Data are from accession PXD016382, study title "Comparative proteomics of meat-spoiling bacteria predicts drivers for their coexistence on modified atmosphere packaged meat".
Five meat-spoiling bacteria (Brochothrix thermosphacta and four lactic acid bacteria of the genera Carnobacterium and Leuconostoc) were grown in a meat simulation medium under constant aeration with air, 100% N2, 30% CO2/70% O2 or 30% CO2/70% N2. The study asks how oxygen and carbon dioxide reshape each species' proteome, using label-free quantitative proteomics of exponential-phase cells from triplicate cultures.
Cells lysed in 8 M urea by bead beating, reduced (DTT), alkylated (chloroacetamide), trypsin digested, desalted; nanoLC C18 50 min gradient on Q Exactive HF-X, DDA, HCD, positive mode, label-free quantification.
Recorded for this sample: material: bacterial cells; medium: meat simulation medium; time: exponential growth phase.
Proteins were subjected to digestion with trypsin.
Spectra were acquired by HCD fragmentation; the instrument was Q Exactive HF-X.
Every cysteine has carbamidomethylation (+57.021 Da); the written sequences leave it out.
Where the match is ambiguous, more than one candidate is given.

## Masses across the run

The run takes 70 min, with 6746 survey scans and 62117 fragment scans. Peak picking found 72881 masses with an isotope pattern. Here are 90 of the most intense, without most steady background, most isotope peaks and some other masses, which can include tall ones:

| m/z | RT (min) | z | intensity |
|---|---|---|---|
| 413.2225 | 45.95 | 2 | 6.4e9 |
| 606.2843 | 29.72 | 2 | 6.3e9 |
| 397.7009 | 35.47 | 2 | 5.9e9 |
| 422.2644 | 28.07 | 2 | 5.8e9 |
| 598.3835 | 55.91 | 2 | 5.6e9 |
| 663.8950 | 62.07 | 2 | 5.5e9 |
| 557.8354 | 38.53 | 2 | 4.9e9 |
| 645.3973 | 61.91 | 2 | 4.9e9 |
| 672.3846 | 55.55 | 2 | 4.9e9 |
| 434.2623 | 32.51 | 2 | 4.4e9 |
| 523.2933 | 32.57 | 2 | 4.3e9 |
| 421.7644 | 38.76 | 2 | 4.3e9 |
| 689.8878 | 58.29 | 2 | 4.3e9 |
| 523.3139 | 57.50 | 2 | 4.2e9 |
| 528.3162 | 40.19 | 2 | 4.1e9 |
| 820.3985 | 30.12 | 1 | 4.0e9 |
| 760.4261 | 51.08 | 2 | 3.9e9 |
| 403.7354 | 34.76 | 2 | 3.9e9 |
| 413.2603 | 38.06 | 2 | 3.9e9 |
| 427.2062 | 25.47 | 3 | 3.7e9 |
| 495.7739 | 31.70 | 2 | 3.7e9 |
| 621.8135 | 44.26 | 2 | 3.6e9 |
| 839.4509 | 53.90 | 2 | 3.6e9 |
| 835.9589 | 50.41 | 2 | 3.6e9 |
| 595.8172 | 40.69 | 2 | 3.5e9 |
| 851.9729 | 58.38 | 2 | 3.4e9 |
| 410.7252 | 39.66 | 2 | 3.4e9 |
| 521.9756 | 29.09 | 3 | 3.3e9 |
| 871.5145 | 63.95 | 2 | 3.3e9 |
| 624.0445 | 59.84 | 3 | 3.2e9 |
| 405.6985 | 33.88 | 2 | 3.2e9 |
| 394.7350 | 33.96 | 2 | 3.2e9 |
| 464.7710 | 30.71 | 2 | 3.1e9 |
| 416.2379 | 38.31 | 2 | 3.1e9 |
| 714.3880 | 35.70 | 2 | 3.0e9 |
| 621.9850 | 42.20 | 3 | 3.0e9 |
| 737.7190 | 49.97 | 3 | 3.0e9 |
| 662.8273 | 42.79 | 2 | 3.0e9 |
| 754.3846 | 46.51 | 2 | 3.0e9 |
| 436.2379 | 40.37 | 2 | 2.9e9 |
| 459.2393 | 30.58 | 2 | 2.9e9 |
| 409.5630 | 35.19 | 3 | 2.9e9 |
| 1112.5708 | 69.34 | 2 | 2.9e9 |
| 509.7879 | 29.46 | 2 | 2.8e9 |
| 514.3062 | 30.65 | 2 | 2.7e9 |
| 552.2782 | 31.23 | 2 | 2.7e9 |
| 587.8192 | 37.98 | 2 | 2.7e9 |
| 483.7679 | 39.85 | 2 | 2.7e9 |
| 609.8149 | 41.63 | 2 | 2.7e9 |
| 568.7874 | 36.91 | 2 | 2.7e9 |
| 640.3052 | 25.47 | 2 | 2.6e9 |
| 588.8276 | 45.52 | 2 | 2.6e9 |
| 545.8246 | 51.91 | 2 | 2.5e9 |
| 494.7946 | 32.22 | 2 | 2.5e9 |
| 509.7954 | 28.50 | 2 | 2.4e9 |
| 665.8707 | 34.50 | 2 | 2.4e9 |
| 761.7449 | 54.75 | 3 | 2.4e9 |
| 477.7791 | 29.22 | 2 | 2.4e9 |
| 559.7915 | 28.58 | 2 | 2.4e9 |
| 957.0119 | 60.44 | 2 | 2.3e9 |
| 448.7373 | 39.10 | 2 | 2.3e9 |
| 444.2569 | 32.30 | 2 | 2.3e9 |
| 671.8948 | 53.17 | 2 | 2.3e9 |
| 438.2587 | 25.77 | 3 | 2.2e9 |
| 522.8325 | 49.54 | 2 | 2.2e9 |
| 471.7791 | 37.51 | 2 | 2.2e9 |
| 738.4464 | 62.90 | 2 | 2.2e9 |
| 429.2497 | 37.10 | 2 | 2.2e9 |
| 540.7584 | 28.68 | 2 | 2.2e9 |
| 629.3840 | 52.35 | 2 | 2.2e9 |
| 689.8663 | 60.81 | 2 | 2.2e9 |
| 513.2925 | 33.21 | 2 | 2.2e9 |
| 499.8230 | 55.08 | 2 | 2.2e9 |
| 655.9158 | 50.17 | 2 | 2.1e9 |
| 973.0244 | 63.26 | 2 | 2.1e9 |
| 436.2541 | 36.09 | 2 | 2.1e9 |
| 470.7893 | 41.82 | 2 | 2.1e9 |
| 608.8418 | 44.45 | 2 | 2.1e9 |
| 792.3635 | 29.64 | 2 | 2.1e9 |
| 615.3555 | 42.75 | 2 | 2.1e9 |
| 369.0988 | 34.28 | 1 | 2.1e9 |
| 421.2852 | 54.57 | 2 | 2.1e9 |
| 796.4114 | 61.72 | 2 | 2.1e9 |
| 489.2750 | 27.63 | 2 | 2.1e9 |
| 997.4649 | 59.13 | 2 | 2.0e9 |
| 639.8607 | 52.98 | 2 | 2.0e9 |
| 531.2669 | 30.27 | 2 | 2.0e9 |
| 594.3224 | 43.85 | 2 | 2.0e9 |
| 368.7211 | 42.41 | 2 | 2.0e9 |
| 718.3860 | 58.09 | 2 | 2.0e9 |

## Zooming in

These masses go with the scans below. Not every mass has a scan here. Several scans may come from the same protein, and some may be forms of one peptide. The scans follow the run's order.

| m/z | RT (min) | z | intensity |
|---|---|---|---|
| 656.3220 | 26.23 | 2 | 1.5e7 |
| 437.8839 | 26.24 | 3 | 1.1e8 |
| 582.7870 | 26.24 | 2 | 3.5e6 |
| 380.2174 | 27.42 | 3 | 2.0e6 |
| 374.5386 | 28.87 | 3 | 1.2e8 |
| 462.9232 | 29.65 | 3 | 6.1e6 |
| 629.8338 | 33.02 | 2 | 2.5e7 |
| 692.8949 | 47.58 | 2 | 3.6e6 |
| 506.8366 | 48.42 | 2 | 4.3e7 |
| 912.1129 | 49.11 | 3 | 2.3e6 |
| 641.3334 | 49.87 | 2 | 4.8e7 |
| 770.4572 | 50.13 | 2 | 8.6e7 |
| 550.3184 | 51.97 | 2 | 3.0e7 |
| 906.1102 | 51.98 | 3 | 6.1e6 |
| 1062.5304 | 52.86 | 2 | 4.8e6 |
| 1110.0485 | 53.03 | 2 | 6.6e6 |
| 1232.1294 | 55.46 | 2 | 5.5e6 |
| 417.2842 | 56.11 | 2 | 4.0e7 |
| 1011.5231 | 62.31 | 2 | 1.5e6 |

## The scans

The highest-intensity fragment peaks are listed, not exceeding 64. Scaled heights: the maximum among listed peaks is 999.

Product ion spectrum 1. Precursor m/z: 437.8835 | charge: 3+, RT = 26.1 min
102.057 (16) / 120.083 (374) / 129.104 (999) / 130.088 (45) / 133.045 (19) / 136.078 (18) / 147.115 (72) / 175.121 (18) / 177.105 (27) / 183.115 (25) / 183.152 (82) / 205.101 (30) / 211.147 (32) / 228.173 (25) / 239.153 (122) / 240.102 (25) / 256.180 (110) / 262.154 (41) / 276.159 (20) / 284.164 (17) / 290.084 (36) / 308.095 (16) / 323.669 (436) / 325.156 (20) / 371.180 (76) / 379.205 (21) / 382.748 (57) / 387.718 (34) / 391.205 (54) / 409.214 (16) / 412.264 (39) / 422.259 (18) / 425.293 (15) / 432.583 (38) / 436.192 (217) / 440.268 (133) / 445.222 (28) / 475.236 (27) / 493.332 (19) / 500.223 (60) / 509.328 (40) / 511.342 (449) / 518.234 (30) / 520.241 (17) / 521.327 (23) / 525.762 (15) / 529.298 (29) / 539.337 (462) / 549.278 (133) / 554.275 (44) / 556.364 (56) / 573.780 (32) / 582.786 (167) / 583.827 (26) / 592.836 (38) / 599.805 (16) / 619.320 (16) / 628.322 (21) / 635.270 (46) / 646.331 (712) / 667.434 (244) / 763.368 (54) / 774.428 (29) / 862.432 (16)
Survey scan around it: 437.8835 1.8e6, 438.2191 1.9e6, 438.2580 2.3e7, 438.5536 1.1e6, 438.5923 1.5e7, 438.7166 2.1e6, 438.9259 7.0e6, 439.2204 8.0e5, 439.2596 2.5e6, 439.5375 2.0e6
What each peak is: [(175.12, "y1"), (262.15, "y2"), (520.24, "y4"), (635.27, "y5"), (763.37, "y6"), (862.43, "y7"), (475.24, "y8 2+"), (525.76, "y9 2+"), (554.28, "y10 2+"), (582.79, "y11 2+"), (205.10, "b2"), (549.28, "b6"), (573.78, "y11-H2O 2+"), (177.11, "a2"), (102.06, "imm. E"), (120.08, "imm. F")]
Peptide: FGGTSVKDEESR
Posterior probability: 0.99
Not ruled out: none in contention
Likely interfering peptide: VRPSVKPICEK (3+), giving y1 147.12, b2 256.18, y2 276.16, y3 436.19, b4 440.27, b5 539.34, y5 646.33, b6 667.43, y6 774.43

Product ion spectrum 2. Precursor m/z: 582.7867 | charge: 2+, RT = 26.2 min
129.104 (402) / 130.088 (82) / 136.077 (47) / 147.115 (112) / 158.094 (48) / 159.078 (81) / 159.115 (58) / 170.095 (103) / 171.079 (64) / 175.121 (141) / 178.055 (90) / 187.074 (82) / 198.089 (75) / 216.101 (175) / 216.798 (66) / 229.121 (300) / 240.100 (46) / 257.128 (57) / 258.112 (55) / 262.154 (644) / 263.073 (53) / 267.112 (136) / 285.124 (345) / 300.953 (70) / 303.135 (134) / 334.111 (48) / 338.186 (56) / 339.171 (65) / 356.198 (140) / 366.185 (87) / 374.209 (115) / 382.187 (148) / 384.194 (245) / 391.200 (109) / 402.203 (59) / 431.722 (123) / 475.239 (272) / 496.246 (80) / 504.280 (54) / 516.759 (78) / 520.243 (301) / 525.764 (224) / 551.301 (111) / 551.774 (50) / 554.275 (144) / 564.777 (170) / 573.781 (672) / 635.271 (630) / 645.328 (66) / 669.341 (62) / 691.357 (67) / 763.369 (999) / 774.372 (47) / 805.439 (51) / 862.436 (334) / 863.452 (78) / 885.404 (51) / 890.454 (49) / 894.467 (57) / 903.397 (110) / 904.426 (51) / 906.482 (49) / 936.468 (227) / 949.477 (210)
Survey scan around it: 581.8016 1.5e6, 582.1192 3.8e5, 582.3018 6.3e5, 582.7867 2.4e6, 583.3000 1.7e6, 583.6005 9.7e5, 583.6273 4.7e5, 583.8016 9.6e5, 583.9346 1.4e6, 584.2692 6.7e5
Relative to scan 1, this peptide measures about 147.07 Da lighter. The two peak together, so the shorter may have broken off the longer in the ion source. The peaks in common include that scan's y2, y4, y5, y6, y7, y8 2+, y9 2+ and y10 2+. Shifted by that mass: that scan's b6 to 402.20 (b5 here).
What each peak is: [(175.12, "y1"), (262.15, "y2"), (391.20, "y3"), (520.24, "y4"), (635.27, "y5"), (763.37, "y6"), (382.19, "y6 2+"), (862.44, "y7"), (431.72, "y7 2+"), (949.48, "y8"), (475.24, "y8 2+"), (525.76, "y9 2+"), (554.28, "y10 2+"), (216.10, "b3"), (303.14, "b4"), (402.20, "b5"), (645.33, "b7"), (774.37, "b8"), (158.09, "y1-NH3"), (516.76, "y9-H2O 2+"), (198.09, "b3-H2O"), (285.12, "b4-H2O"), (384.19, "b5-H2O"), (885.40, "b9-H2O"), (374.21, "a5"), (573.78, "parent-H2O 2+"), (159.08, "GT internal")]
Peptide: GGTSVKDEESR
Posterior probability: 0.99
Not ruled out: none in contention

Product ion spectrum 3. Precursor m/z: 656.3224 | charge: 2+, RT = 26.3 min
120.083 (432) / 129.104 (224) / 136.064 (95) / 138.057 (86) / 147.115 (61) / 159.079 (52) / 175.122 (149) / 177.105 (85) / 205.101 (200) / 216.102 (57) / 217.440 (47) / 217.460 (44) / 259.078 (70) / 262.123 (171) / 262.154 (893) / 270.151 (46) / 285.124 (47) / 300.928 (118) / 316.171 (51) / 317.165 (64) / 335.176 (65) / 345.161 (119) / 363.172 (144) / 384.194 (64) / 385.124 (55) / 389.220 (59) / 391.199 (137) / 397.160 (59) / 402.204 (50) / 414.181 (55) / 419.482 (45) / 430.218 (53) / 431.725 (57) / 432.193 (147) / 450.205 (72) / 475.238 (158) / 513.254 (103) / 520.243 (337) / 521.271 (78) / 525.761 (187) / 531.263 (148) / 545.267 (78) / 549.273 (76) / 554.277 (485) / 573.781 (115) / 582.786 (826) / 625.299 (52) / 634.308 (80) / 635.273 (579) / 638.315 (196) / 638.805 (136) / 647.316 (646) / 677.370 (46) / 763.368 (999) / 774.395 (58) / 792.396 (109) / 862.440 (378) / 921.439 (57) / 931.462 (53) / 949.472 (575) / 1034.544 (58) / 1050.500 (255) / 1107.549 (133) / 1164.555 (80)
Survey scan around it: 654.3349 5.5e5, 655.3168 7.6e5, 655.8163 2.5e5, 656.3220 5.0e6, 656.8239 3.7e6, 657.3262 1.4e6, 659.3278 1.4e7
Same neutral mass as scan 1, in a different charge state and at about the same time. The peaks in common include scan 1's y4, y5, y6, y7, y8 2+, y9 2+, y10 2+ and y11 2+.
What each peak is: [(175.12, "y1"), (262.15, "y2"), (391.20, "y3"), (520.24, "y4"), (635.27, "y5"), (763.37, "y6"), (862.44, "y7"), (431.73, "y7 2+"), (949.47, "y8"), (475.24, "y8 2+"), (525.76, "y9 2+"), (1107.55, "y10"), (554.28, "y10 2+"), (1164.56, "y11"), (582.79, "y11 2+"), (205.10, "b2"), (262.12, "b3"), (363.17, "b4"), (450.21, "b5"), (549.27, "b6"), (677.37, "b7"), (792.40, "b8"), (921.44, "b9"), (1050.50, "b10"), (931.46, "y8-H2O"), (545.27, "y10-H2O 2+"), (573.78, "y11-H2O 2+"), (345.16, "b4-H2O"), (432.19, "b5-H2O"), (531.26, "b6-H2O"), (774.40, "b8-H2O"), (177.11, "a2"), (335.18, "a4"), (647.32, "parent-H2O 2+"), (159.08, "GT internal"), (216.10, "GGT internal"), (120.08, "imm. F")]
Peptide: FGGTSVKDEESR
Posterior probability: 0.99
Not ruled out: none in contention

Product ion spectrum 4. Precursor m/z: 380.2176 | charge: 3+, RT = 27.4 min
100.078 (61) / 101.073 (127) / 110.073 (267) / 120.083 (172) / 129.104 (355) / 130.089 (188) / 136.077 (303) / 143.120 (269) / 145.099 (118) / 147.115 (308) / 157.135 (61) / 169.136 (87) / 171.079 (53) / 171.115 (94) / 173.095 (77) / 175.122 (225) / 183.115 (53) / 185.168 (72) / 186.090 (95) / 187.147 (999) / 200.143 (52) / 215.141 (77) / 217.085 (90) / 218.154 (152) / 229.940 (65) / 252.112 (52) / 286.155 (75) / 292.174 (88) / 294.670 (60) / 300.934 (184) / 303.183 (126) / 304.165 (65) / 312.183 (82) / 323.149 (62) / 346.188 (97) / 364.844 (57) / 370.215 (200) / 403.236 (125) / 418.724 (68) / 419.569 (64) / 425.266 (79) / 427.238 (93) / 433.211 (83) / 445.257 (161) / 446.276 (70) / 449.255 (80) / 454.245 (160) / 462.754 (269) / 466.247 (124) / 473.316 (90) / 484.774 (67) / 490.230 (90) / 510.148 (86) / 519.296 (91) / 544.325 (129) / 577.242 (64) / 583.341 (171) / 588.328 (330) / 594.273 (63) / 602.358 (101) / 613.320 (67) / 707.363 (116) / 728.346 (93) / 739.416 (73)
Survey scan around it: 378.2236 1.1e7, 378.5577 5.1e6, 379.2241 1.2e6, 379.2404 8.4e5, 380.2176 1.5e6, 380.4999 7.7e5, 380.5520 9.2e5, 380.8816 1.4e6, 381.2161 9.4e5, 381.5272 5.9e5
What each peak is: [(147.12, "y1"), (218.15, "y2"), (473.32, "y5"), (602.36, "y6"), (739.42, "y7"), (370.22, "y7 2+"), (427.24, "y8 2+"), (462.75, "y9 2+"), (519.30, "y10 2+"), (215.14, "b2"), (129.10, "y1-H2O"), (130.09, "y1-NH3"), (200.14, "y2-H2O"), (418.72, "y8-NH3 2+"), (454.25, "y9-NH3 2+"), (187.15, "a2"), (323.15, "ANH internal"), (110.07, "imm. H")]
Peptide: TLANHEAALAK
Posterior probability: 0.99
Not ruled out: none in contention

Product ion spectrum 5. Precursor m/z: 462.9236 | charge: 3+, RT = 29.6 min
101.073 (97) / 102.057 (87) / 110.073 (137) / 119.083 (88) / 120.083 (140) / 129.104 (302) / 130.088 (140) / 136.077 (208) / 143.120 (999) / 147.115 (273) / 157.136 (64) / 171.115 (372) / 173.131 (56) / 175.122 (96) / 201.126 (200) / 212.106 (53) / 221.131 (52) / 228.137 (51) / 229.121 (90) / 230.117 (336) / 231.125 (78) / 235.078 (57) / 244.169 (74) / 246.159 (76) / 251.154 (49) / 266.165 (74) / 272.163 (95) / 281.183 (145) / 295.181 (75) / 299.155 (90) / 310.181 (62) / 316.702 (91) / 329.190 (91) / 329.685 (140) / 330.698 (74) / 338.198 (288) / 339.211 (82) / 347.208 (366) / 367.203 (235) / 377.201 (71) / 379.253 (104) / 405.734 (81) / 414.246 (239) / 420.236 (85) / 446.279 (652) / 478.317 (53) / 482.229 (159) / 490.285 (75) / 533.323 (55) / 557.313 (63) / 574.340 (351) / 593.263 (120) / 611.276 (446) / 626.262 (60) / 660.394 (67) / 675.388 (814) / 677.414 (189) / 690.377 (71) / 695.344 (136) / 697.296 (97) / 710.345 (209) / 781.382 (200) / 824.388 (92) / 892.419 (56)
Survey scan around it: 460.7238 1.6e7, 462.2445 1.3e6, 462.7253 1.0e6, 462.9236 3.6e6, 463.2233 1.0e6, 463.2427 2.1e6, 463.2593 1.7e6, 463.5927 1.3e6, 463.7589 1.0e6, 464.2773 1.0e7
What each peak is: [(147.12, "y1"), (310.18, "y2"), (367.20, "y3"), (482.23, "y4"), (611.28, "y5"), (710.35, "y6"), (781.38, "y7"), (266.17, "b2"), (379.25, "b3"), (478.32, "b4"), (677.41, "b6"), (339.21, "b6 2+"), (129.10, "y1-H2O"), (130.09, "y1-NH3"), (593.26, "y5-H2O"), (892.42, "y8-NH3"), (295.18, "b5-NH3 2+"), (660.39, "b6-NH3"), (330.70, "b6-NH3 2+"), (101.07, "imm. Q"), (102.06, "imm. E"), (110.07, "imm. H"), (136.08, "imm. Y")]
Peptide: KHIVQAVEDGYK
Posterior probability: 0.99
Not ruled out: none in contention

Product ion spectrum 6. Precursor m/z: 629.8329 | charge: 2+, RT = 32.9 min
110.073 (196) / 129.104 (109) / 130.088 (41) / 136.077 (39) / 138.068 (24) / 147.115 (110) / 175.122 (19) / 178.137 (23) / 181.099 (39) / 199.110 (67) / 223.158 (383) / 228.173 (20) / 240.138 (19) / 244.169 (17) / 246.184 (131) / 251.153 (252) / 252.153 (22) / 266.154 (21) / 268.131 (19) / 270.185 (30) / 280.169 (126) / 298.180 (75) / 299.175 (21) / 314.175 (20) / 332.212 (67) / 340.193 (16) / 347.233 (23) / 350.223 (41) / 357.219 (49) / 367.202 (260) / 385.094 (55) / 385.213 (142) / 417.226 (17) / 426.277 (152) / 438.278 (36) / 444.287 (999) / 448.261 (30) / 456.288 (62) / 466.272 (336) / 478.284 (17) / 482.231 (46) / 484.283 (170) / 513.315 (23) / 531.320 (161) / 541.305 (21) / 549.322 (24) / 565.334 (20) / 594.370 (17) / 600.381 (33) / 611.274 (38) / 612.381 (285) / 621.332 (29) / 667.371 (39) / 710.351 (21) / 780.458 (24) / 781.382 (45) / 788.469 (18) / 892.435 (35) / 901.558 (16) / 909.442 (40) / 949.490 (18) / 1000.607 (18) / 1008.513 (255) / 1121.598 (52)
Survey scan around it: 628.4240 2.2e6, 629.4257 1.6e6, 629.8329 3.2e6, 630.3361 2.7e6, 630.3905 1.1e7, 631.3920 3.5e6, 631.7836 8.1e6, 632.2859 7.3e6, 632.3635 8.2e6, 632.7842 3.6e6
Against scan 5, this peptide measures about 128.10 Da lighter. The peaks in common include that scan's y1, y3, y4, y5, y6 and y7. Shifted by that mass: scan 5's b3 to 251.15 (b2 here), b4 to 350.22 (b3 here), b6 to 549.32 (b5 here).
What each peak is: [(147.12, "y1"), (367.20, "y3"), (482.23, "y4"), (611.27, "y5"), (710.35, "y6"), (781.38, "y7"), (909.44, "y8"), (1008.51, "y9"), (1121.60, "y10"), (251.15, "b2"), (350.22, "b3"), (478.28, "b4"), (549.32, "b5"), (949.49, "b9"), (129.10, "y1-H2O"), (130.09, "y1-NH3"), (332.21, "b3-H2O"), (223.16, "a2"), (299.18, "VQA internal"), (110.07, "imm. H"), (136.08, "imm. Y")]
Peptide: HIVQAVEDGYK
Posterior probability: 0.99
Not ruled out: none in contention

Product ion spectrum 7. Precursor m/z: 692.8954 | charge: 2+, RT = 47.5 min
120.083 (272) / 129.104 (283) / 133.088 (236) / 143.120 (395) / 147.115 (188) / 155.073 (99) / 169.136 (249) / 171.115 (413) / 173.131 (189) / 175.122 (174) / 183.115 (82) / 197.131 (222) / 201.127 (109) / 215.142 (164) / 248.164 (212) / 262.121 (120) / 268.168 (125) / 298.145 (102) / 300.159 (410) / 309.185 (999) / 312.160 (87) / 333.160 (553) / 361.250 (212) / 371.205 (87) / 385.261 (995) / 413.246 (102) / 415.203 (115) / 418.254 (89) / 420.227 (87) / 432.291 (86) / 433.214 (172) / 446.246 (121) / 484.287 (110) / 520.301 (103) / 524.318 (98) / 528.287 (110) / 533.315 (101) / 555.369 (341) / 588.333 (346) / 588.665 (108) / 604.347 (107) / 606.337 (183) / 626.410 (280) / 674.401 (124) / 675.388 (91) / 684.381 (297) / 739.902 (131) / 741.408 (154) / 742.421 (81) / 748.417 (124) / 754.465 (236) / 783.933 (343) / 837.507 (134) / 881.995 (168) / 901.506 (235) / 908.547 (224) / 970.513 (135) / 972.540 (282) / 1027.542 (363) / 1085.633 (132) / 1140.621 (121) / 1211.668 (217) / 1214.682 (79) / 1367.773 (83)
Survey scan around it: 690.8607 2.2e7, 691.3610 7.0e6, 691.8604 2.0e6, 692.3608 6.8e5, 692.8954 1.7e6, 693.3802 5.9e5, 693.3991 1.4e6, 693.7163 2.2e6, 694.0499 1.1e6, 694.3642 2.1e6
What each peak is: [(175.12, "y1"), (385.26, "y3"), (555.37, "y5"), (626.41, "y6"), (754.47, "y7"), (901.51, "y8"), (972.54, "y9"), (1085.63, "y10"), (1214.68, "y11"), (171.12, "b2"), (300.16, "b3"), (413.25, "b4"), (484.29, "b5"), (837.51, "y8-CH4SO"), (908.55, "y9-CH4SO"), (143.12, "a2"), (684.38, "parent-NH3 2+"), (268.17, "GIP internal")]
Peptide: AVELAM(+15.99)QAGIPLR
Posterior probability: 0.99
Not ruled out: none in contention

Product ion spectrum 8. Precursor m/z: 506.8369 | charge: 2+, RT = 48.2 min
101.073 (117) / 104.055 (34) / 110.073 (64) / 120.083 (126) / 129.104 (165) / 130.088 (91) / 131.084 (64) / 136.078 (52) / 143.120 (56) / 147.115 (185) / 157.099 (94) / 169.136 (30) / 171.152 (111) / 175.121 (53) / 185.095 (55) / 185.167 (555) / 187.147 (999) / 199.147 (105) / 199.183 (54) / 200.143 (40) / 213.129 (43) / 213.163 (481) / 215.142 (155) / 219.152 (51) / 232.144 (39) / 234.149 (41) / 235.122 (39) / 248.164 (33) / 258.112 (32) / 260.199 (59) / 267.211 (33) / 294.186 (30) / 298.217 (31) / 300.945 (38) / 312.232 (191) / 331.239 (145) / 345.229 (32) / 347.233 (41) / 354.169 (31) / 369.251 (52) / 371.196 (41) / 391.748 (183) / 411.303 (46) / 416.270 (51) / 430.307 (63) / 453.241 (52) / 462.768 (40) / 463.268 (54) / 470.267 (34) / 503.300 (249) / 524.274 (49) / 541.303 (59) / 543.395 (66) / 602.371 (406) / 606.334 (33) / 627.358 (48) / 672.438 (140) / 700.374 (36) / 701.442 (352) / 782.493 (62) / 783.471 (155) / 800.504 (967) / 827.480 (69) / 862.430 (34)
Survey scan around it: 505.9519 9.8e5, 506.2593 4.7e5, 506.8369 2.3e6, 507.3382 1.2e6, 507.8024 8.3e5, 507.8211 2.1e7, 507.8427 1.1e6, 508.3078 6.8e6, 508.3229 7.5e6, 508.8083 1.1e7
What each peak is: [(175.12, "y1"), (232.14, "y2"), (345.23, "y3"), (416.27, "y4"), (503.30, "y5"), (602.37, "y6"), (701.44, "y7"), (800.50, "y8"), (213.16, "b2"), (312.23, "b3"), (411.30, "b4"), (782.49, "y8-H2O"), (185.17, "a2"), (171.15, "VV-CO internal"), (199.15, "VV internal"), (298.22, "VVV internal")]
Peptide: VIVVVSAIGR
Posterior probability: 0.99
Not ruled out: none in contention
Likely interfering peptide: TIQELVAIK (2+), giving y1 147.12, b2 215.14, y2 260.20, y3 331.24, y4 430.31, y5 543.40, y6 672.44

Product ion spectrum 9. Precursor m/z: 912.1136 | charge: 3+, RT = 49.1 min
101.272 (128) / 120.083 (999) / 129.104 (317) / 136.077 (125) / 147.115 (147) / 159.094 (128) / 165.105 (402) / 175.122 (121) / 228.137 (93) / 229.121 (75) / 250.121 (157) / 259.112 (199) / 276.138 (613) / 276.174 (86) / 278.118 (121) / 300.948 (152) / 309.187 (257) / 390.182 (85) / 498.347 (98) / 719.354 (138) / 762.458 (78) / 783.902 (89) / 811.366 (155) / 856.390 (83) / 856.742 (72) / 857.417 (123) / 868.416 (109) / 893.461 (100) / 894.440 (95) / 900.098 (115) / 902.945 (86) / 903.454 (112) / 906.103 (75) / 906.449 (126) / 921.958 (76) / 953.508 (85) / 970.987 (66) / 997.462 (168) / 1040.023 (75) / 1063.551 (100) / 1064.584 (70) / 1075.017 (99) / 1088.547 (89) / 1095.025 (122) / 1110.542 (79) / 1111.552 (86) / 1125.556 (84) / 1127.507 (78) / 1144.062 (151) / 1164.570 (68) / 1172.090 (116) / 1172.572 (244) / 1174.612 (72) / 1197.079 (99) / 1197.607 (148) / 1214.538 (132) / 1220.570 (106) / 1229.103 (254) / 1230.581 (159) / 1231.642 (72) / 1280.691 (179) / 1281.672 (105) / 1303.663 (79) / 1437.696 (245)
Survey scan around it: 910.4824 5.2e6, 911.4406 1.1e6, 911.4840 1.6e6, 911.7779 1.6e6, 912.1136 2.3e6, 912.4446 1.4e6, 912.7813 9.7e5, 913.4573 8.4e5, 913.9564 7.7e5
What each peak is: [(147.12, "y1"), (868.42, "y7"), (997.46, "y8"), (1110.54, "y9"), (1437.70, "y12"), (719.35, "y12 2+"), (970.99, "y16 2+"), (1095.03, "y18 2+"), (1229.10, "y21 2+"), (276.14, "b2"), (390.18, "b3"), (129.10, "y1-H2O"), (276.17, "y2-H2O"), (1220.57, "y21-NH3 2+"), (259.11, "b2-NH3"), (120.08, "imm. F"), (1111.55, "y9 13C")]
Peptide: FQNGPTM(+15.99)VEFKPTEIESEEQTFK selected as M+2
Posterior probability: 0.90
Not ruled out: none in contention

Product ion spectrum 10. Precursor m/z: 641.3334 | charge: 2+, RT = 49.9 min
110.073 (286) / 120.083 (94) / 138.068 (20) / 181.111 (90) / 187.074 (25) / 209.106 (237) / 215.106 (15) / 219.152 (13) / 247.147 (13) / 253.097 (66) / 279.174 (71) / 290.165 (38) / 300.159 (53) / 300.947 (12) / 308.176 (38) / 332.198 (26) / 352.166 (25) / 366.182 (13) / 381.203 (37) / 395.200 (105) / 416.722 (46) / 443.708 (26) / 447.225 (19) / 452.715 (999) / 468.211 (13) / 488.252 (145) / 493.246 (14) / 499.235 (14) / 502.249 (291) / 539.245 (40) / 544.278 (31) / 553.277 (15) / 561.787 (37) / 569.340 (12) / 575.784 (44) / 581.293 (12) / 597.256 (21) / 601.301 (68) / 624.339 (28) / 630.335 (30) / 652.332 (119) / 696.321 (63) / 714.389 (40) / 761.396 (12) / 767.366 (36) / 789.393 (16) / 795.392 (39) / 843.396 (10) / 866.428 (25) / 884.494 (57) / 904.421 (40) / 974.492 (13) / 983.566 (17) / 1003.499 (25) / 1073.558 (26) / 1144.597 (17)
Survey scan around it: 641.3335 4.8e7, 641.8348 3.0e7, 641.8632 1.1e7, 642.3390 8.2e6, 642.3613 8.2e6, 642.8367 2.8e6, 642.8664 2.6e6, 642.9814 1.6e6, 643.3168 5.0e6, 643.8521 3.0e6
What each peak is: [(279.17, "y2"), (630.34, "y5"), (974.49, "y8"), (1073.56, "y9"), (1144.60, "y10"), (209.11, "b2"), (308.18, "b3"), (468.21, "b4"), (539.25, "b5"), (652.33, "b6"), (789.39, "b7"), (395.20, "b7 2+"), (904.42, "b8"), (452.72, "b8 2+"), (1003.50, "b9"), (502.25, "b9 2+"), (575.78, "b10 2+"), (290.17, "b3-H2O"), (443.71, "b8-H2O 2+"), (493.25, "b9-H2O 2+"), (181.11, "a2"), (624.34, "a6"), (761.40, "a7"), (215.11, "DV internal"), (219.15, "VF-CO internal"), (247.15, "VF internal"), (253.10, "HD internal"), (352.17, "HDV internal"), (366.18, "LHD internal"), (499.24, "HDVF internal"), (110.07, "imm. H"), (120.08, "imm. F")]
Peptide: HAVCALHDVFL
Posterior probability: 0.99
Not ruled out: none in contention

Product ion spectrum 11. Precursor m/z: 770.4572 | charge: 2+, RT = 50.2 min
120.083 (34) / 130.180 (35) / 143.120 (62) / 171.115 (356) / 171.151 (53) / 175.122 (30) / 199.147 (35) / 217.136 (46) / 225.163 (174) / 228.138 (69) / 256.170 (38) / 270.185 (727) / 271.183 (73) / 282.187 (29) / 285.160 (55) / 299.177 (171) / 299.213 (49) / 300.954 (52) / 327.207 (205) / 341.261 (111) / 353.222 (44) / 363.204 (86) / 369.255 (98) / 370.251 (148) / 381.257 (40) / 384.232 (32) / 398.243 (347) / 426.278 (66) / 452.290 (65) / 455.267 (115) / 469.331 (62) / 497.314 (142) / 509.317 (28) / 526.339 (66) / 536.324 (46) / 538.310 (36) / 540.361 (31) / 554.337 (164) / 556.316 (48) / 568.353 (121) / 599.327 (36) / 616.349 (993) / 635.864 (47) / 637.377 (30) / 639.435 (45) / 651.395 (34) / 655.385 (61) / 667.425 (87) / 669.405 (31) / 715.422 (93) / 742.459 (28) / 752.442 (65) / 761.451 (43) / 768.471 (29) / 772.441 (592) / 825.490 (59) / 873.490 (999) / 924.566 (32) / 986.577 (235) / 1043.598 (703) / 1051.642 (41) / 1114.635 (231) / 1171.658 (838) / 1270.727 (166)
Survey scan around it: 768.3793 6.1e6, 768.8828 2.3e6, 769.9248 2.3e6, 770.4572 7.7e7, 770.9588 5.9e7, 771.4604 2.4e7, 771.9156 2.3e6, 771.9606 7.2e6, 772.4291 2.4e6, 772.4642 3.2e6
What each peak is: [(175.12, "y1"), (363.20, "y3"), (616.35, "y6"), (715.42, "y7"), (772.44, "y8"), (873.49, "y9"), (986.58, "y10"), (1043.60, "y11"), (1114.64, "y12"), (1171.66, "y13"), (1270.73, "y14"), (635.86, "y14 2+"), (171.12, "b2"), (270.19, "b3"), (369.26, "b4"), (426.28, "b5"), (497.31, "b6"), (554.34, "b7"), (667.43, "b8"), (768.47, "b9"), (825.49, "b10"), (924.57, "b11"), (599.33, "y6-NH3"), (536.32, "b7-H2O"), (143.12, "a2"), (341.26, "a4"), (526.34, "a7"), (761.45, "parent-H2O 2+"), (171.15, "VV-CO internal"), (199.15, "VV internal"), (228.14, "VGA internal"), (256.17, "VVG internal"), (285.16, "VGAG internal"), (299.18, "GAGI internal"), (327.21, "AVVG internal"), (353.22, "VPGV internal")]
Peptide: VAVVGAGITGVPGVTSR
Posterior probability: 0.99
Not ruled out: none in contention

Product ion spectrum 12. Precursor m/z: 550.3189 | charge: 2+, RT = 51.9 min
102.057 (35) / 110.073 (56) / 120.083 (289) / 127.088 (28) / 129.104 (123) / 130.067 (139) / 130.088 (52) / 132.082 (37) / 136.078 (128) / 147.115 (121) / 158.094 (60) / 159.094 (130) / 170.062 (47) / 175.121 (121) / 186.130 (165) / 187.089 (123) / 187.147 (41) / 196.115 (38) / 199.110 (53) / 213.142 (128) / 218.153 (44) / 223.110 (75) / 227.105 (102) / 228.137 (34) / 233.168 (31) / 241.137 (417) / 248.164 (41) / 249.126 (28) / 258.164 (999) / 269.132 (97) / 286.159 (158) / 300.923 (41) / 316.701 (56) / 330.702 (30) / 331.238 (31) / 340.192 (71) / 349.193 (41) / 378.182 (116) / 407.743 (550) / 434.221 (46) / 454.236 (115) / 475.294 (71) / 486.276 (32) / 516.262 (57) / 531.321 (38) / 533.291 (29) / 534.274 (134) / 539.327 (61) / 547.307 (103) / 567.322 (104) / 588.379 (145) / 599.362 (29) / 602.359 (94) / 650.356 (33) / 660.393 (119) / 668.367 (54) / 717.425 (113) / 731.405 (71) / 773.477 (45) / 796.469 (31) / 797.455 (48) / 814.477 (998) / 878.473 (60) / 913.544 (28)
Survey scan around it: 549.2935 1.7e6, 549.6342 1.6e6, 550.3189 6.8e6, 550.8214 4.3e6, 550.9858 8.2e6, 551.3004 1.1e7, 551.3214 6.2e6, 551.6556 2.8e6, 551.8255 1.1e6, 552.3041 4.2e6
What each peak is: [(147.12, "y1"), (248.16, "y2"), (475.29, "y4"), (588.38, "y5"), (717.43, "y6"), (814.48, "y7"), (407.74, "y7 2+"), (913.54, "y8"), (286.16, "b2"), (129.10, "y1-H2O"), (130.09, "y1-NH3"), (796.47, "y7-H2O"), (797.46, "y7-NH3"), (258.16, "a2"), (199.11, "PE-CO internal"), (227.11, "PE internal"), (228.14, "LN internal"), (340.19, "PEL internal"), (454.24, "PELN internal"), (567.32, "PELNL internal"), (668.37, "PELNLT internal"), (102.06, "imm. E"), (159.09, "imm. W")]
Peptide: WVPELNLTK
Posterior probability: 0.99
Not ruled out: none in contention
Likely interfering peptide: IPQHAILFEAAEIAK (3+), giving y2 218.15, y3 331.24, y5 531.32, b5 547.31, y6 602.36, b6 660.39, y7 731.41, b7 773.48, y8 878.47

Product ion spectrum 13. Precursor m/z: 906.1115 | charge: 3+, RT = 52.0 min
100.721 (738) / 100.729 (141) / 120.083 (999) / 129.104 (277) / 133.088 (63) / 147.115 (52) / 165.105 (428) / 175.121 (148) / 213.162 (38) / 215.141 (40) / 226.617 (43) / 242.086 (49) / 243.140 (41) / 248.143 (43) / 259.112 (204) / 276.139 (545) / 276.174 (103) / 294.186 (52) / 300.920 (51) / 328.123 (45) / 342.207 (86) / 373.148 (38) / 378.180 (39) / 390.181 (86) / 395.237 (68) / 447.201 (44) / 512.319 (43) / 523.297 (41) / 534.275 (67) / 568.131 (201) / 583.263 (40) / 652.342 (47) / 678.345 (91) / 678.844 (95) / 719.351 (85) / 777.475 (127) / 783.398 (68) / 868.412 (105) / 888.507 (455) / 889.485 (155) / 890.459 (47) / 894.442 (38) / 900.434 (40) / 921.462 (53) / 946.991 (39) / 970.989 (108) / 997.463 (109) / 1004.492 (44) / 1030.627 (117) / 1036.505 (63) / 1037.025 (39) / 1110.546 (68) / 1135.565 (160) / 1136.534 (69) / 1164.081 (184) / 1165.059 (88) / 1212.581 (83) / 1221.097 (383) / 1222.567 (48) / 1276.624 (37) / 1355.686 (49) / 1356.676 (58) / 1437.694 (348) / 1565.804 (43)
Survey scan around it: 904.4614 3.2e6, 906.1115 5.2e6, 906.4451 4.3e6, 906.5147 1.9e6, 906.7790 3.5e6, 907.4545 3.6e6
What each peak is: [(147.12, "y1"), (294.19, "y2"), (395.24, "y3"), (523.30, "y4"), (652.34, "y5"), (868.41, "y7"), (997.46, "y8"), (1110.55, "y9"), (1437.69, "y12"), (719.35, "y12 2+"), (1565.80, "y13"), (783.40, "y13 2+"), (921.46, "y15 2+"), (970.99, "y16 2+"), (1036.51, "y17 2+"), (1135.57, "y19 2+"), (1164.08, "y20 2+"), (1221.10, "y21 2+"), (276.14, "b2"), (390.18, "b3"), (447.20, "b4"), (129.10, "y1-H2O"), (276.17, "y2-H2O"), (1222.57, "y10-NH3"), (1212.58, "y21-NH3 2+"), (259.11, "b2-NH3"), (373.15, "b3-NH3"), (1276.62, "b22-H2O 2+"), (248.14, "a2"), (900.43, "parent-NH3 3+"), (215.14, "EI-CO internal"), (243.14, "EI internal"), (120.08, "imm. F")]
Peptide: FQNGPTMVEFKPTEIESEEQTFK
Posterior probability: 0.99
Not ruled out: none in contention

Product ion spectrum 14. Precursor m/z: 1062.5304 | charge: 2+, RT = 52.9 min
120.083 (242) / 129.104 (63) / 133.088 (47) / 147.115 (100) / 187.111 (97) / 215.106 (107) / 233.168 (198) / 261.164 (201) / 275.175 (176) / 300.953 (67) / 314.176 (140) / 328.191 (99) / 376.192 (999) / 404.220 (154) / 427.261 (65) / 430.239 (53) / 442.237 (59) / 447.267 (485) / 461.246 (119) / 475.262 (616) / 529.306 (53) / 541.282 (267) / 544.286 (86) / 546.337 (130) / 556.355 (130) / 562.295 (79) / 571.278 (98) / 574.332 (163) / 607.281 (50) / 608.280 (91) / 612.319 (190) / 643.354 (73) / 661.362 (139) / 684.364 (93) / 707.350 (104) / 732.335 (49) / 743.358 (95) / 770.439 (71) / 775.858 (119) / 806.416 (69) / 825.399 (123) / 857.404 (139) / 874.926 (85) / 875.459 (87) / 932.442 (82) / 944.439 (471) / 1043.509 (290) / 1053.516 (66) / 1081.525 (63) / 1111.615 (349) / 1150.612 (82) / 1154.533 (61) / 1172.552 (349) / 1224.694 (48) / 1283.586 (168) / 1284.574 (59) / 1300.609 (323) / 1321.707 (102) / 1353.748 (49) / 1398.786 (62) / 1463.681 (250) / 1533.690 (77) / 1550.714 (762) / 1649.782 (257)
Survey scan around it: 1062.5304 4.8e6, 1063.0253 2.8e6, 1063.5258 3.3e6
What each peak is: [(147.12, "y1"), (275.18, "y3"), (404.22, "y4"), (541.28, "y5"), (612.32, "y6"), (743.36, "y7"), (857.40, "y8"), (944.44, "y9"), (1043.51, "y10"), (1172.55, "y11"), (1300.61, "y12"), (1463.68, "y13"), (1550.71, "y14"), (775.86, "y14 2+"), (1649.78, "y15"), (825.40, "y15 2+"), (874.93, "y16 2+"), (932.44, "y17 2+"), (261.16, "b2"), (376.19, "b3"), (475.26, "b4"), (574.33, "b5"), (661.36, "b6"), (1081.53, "b9"), (129.10, "y1-H2O"), (1154.53, "y11-H2O"), (1283.59, "y12-NH3"), (1533.69, "y14-NH3"), (643.35, "b6-H2O"), (806.42, "b7-H2O"), (233.17, "a2"), (447.27, "a4"), (546.34, "a5"), (1053.52, "parent-H2O 2+"), (187.11, "VS internal"), (215.11, "DV internal"), (314.18, "DVV internal"), (328.19, "LDV internal"), (427.26, "LDVV internal"), (120.08, "imm. F")]
Peptide: FLDVVSYQEVSNMAHEGAK
Posterior probability: 0.90
Not ruled out: none in contention

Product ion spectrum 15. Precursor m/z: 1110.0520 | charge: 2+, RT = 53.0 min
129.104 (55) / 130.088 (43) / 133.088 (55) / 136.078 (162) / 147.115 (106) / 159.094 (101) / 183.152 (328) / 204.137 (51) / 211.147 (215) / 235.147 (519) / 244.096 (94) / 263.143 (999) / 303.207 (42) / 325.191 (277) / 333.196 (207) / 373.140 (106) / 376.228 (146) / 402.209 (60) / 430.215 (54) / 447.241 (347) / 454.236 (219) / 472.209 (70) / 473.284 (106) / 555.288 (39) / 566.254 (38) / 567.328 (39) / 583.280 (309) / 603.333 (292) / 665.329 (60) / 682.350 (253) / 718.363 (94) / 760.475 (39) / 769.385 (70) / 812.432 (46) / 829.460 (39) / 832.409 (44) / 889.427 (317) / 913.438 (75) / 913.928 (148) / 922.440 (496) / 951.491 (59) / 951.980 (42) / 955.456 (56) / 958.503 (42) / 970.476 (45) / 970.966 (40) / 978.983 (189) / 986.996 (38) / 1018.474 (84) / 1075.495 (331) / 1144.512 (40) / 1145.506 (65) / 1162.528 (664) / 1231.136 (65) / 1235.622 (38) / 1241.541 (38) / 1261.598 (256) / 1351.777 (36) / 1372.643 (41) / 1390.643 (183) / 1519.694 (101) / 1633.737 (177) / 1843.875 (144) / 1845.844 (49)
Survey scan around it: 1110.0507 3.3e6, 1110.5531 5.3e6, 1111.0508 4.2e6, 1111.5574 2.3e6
What each peak is: [(147.12, "y1"), (333.20, "y2"), (447.24, "y3"), (603.33, "y5"), (718.36, "y6"), (832.41, "y7"), (889.43, "y8"), (1018.47, "y9"), (1075.50, "y10"), (1162.53, "y11"), (1261.60, "y12"), (1390.64, "y13"), (1519.69, "y14"), (1633.74, "y15"), (1843.88, "y17"), (922.44, "y17 2+"), (978.98, "y18 2+"), (263.14, "b2"), (376.23, "b3"), (473.28, "b4"), (829.46, "b7"), (958.50, "b8"), (129.10, "y1-H2O"), (130.09, "y1-NH3"), (430.22, "y3-NH3"), (1144.51, "y11-H2O"), (1145.51, "y11-NH3"), (1372.64, "y13-H2O"), (913.44, "y17-H2O 2+"), (913.93, "y17-NH3 2+"), (970.48, "y18-NH3 2+"), (812.43, "b7-NH3"), (235.15, "a2"), (183.15, "LP-CO internal"), (211.15, "LP internal"), (244.10, "NE internal"), (325.19, "PIN internal"), (373.14, "NEE internal"), (454.24, "PINE internal"), (472.21, "NEEV internal"), (583.28, "PINEE internal"), (682.35, "PINEEV internal"), (136.08, "imm. Y"), (159.09, "imm. W")]
Peptide: VYLPINEEVSGEGNDGVNWK
Posterior probability: 0.99
Not ruled out: none in contention

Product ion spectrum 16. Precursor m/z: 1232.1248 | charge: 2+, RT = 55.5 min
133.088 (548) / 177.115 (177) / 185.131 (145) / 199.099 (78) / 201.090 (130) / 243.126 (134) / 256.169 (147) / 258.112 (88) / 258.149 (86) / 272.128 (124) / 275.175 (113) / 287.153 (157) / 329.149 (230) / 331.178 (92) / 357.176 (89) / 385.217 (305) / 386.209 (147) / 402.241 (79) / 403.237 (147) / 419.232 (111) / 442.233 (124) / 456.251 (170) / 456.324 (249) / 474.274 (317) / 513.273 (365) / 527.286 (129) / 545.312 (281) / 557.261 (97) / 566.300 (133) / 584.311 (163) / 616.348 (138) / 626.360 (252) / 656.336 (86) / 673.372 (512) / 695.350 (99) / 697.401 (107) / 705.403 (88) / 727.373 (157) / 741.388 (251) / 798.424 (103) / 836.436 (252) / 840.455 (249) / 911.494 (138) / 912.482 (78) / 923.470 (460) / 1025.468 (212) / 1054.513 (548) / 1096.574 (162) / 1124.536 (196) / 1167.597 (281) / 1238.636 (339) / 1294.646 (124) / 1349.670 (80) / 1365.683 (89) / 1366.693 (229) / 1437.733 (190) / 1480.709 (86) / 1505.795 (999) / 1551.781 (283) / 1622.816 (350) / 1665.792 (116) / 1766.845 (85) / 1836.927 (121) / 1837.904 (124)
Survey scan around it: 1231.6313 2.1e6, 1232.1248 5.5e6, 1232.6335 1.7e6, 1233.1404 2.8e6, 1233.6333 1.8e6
What each peak is: [(419.23, "y4"), (566.30, "y5"), (695.35, "y6"), (1025.47, "y9"), (1124.54, "y10"), (1294.65, "y12"), (1365.68, "y13"), (1480.71, "y14"), (1665.79, "y16"), (1766.85, "y17"), (272.13, "b3"), (385.22, "b4"), (456.25, "b5"), (527.29, "b6"), (584.31, "b7"), (697.40, "b8")]
Peptide: N(+0.98)GVLAAGLTGQDAGIVTNDEFSNAK
Posterior probability: 0.90
Not ruled out: none in contention

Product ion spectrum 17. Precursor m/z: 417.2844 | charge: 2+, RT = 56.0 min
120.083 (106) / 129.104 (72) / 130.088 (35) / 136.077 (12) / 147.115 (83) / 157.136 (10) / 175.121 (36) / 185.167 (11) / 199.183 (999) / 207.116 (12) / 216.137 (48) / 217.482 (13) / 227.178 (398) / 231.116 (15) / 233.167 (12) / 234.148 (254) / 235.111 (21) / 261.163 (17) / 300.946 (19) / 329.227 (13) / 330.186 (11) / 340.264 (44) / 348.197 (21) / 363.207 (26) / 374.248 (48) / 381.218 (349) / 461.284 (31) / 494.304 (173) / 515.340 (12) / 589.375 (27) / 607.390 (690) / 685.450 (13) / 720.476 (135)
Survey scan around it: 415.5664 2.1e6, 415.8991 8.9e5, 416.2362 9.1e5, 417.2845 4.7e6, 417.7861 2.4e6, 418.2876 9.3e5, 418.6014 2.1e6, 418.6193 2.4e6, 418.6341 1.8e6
What each peak is: [(147.12, "y1"), (234.15, "y2"), (381.22, "y3"), (494.30, "y4"), (607.39, "y5"), (720.48, "y6"), (227.18, "b2"), (340.26, "b3"), (129.10, "y1-H2O"), (130.09, "y1-NH3"), (216.14, "y2-H2O"), (363.21, "y3-H2O"), (589.38, "y5-H2O"), (199.18, "a2"), (207.12, "FS-CO internal"), (233.17, "LF-CO internal"), (235.11, "FS internal"), (261.16, "LF internal"), (330.19, "LFS-H2O internal"), (348.20, "LFS internal"), (374.25, "LLF internal"), (461.28, "LLFS internal"), (120.08, "imm. F")]
Peptide: LILLFSK
Posterior probability: 0.98
Not ruled out: none in contention

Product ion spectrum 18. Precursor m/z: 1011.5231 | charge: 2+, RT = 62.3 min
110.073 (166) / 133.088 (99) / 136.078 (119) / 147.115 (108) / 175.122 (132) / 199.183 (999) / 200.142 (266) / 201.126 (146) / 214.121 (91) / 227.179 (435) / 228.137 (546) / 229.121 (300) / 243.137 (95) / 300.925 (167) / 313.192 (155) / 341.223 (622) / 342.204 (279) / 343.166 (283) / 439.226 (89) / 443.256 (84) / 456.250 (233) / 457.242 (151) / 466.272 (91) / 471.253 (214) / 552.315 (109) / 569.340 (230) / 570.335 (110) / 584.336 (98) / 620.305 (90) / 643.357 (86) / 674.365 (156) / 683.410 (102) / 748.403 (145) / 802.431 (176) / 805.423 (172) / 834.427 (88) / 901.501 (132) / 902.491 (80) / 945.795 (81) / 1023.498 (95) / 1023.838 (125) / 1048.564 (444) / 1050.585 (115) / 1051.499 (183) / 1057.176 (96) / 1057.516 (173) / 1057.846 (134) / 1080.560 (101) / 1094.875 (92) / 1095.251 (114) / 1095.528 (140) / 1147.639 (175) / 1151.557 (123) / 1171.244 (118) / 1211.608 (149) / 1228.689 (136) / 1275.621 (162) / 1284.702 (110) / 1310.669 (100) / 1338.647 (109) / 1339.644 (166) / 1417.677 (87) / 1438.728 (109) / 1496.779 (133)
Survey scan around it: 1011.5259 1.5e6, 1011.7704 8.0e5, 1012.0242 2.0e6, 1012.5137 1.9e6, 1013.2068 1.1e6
What each peak is: [(175.12, "y1"), (1051.50, "y9"), (1338.65, "y12"), (229.12, "b2"), (342.20, "b3"), (471.25, "b4"), (584.34, "b5"), (683.41, "b6"), (201.13, "a2"), (443.26, "a4"), (136.08, "imm. Y"), (1339.64, "y12 13C")]
Peptide: DIIEIVSTVELNNYGEGR selected as M+1
Posterior probability: 0.40
Not ruled out: DIIEIVSTVELNN(+0.98)YGEGR (0.15); DIIEIVSTVELN(+0.98)NYGEGR (0.10); another sequence or form (0.35)
Deamidation and a 13C precursor both add about 1 Da.

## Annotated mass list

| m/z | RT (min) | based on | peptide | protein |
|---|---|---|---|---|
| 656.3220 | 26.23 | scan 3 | FGGTSVKDEESR | Aspartokinase (A0A2R7ZZE6) |
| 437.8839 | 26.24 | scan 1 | FGGTSVKDEESR | Aspartokinase (A0A2R7ZZE6) |
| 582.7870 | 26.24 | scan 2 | GGTSVKDEESR | Aspartokinase (A0A2R7ZZE6) |
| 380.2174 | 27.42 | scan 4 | TLANHEAALAK | Aspartokinase (A0A2R7ZZE6) |
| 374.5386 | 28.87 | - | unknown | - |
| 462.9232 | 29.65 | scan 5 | KHIVQAVEDGYK | Aspartokinase (A0A2R7ZZE6) |
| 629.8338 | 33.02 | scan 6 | HIVQAVEDGYK | Aspartokinase (A0A2R7ZZE6) |
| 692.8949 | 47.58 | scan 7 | AVELAM(+15.99)QAGIPLR | Aspartokinase (A0A2R7ZZE6) |
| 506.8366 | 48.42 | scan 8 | VIVVVSAIGR | Aspartokinase (A0A2R7ZZE6) |
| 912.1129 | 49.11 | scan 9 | FQNGPTM(+15.99)VEFKPTEIESEEQTFK selected as M+2 | Uncharacterized protein (A0A7Z8G6S8) |
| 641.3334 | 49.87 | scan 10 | HAVCALHDVFL | Aspartokinase (A0A2R7ZZE6) |
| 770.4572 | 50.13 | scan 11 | VAVVGAGITGVPGVTSR | Aspartokinase (A0A2R7ZZE6) |
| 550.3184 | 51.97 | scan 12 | WVPELNLTK | Uncharacterized protein (A0A7Z8G6S8) |
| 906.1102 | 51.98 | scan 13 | FQNGPTMVEFKPTEIESEEQTFK | Uncharacterized protein (A0A7Z8G6S8) |
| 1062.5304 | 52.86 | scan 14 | FLDVVSYQEVSNMAHEGAK | Aspartokinase (A0A2R7ZZE6) |
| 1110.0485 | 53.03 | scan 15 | VYLPINEEVSGEGNDGVNWK | Uncharacterized protein (A0A7Z8G6S8) |
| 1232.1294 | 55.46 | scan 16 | N(+0.98)GVLAAGLTGQDAGIVTNDEFSNAK | Aspartokinase (A0A2R7ZZE6) |
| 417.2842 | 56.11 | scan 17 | LILLFSK | Uncharacterized protein (A0A7Z8G6S8) |
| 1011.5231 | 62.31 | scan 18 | DIIEIVSTVELNNYGEGR selected as M+1 (only a guess) | Uncharacterized protein (A0A7Z8G6S8), if the peptide is right |

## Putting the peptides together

- Scans 1, 2, 3, 4, 5, 6, 7, 8, 10, 11, 14 and 16: 11 peptides of Aspartokinase (CKN69_07950, A0A2R7ZZE6). These scans cover residues 8-19, 24-45, 93-117, 196-214, 220-232, 308-318, 337-353 and 386-396 of its 396 residues.
- Scans 9, 12, 13, 15 and 17: 4 peptides of Uncharacterized protein (CKN69_01125, A0A7Z8G6S8). These scans cover residues 40-91 and 125-131 of its 145 residues. Scan 18 may belong here too.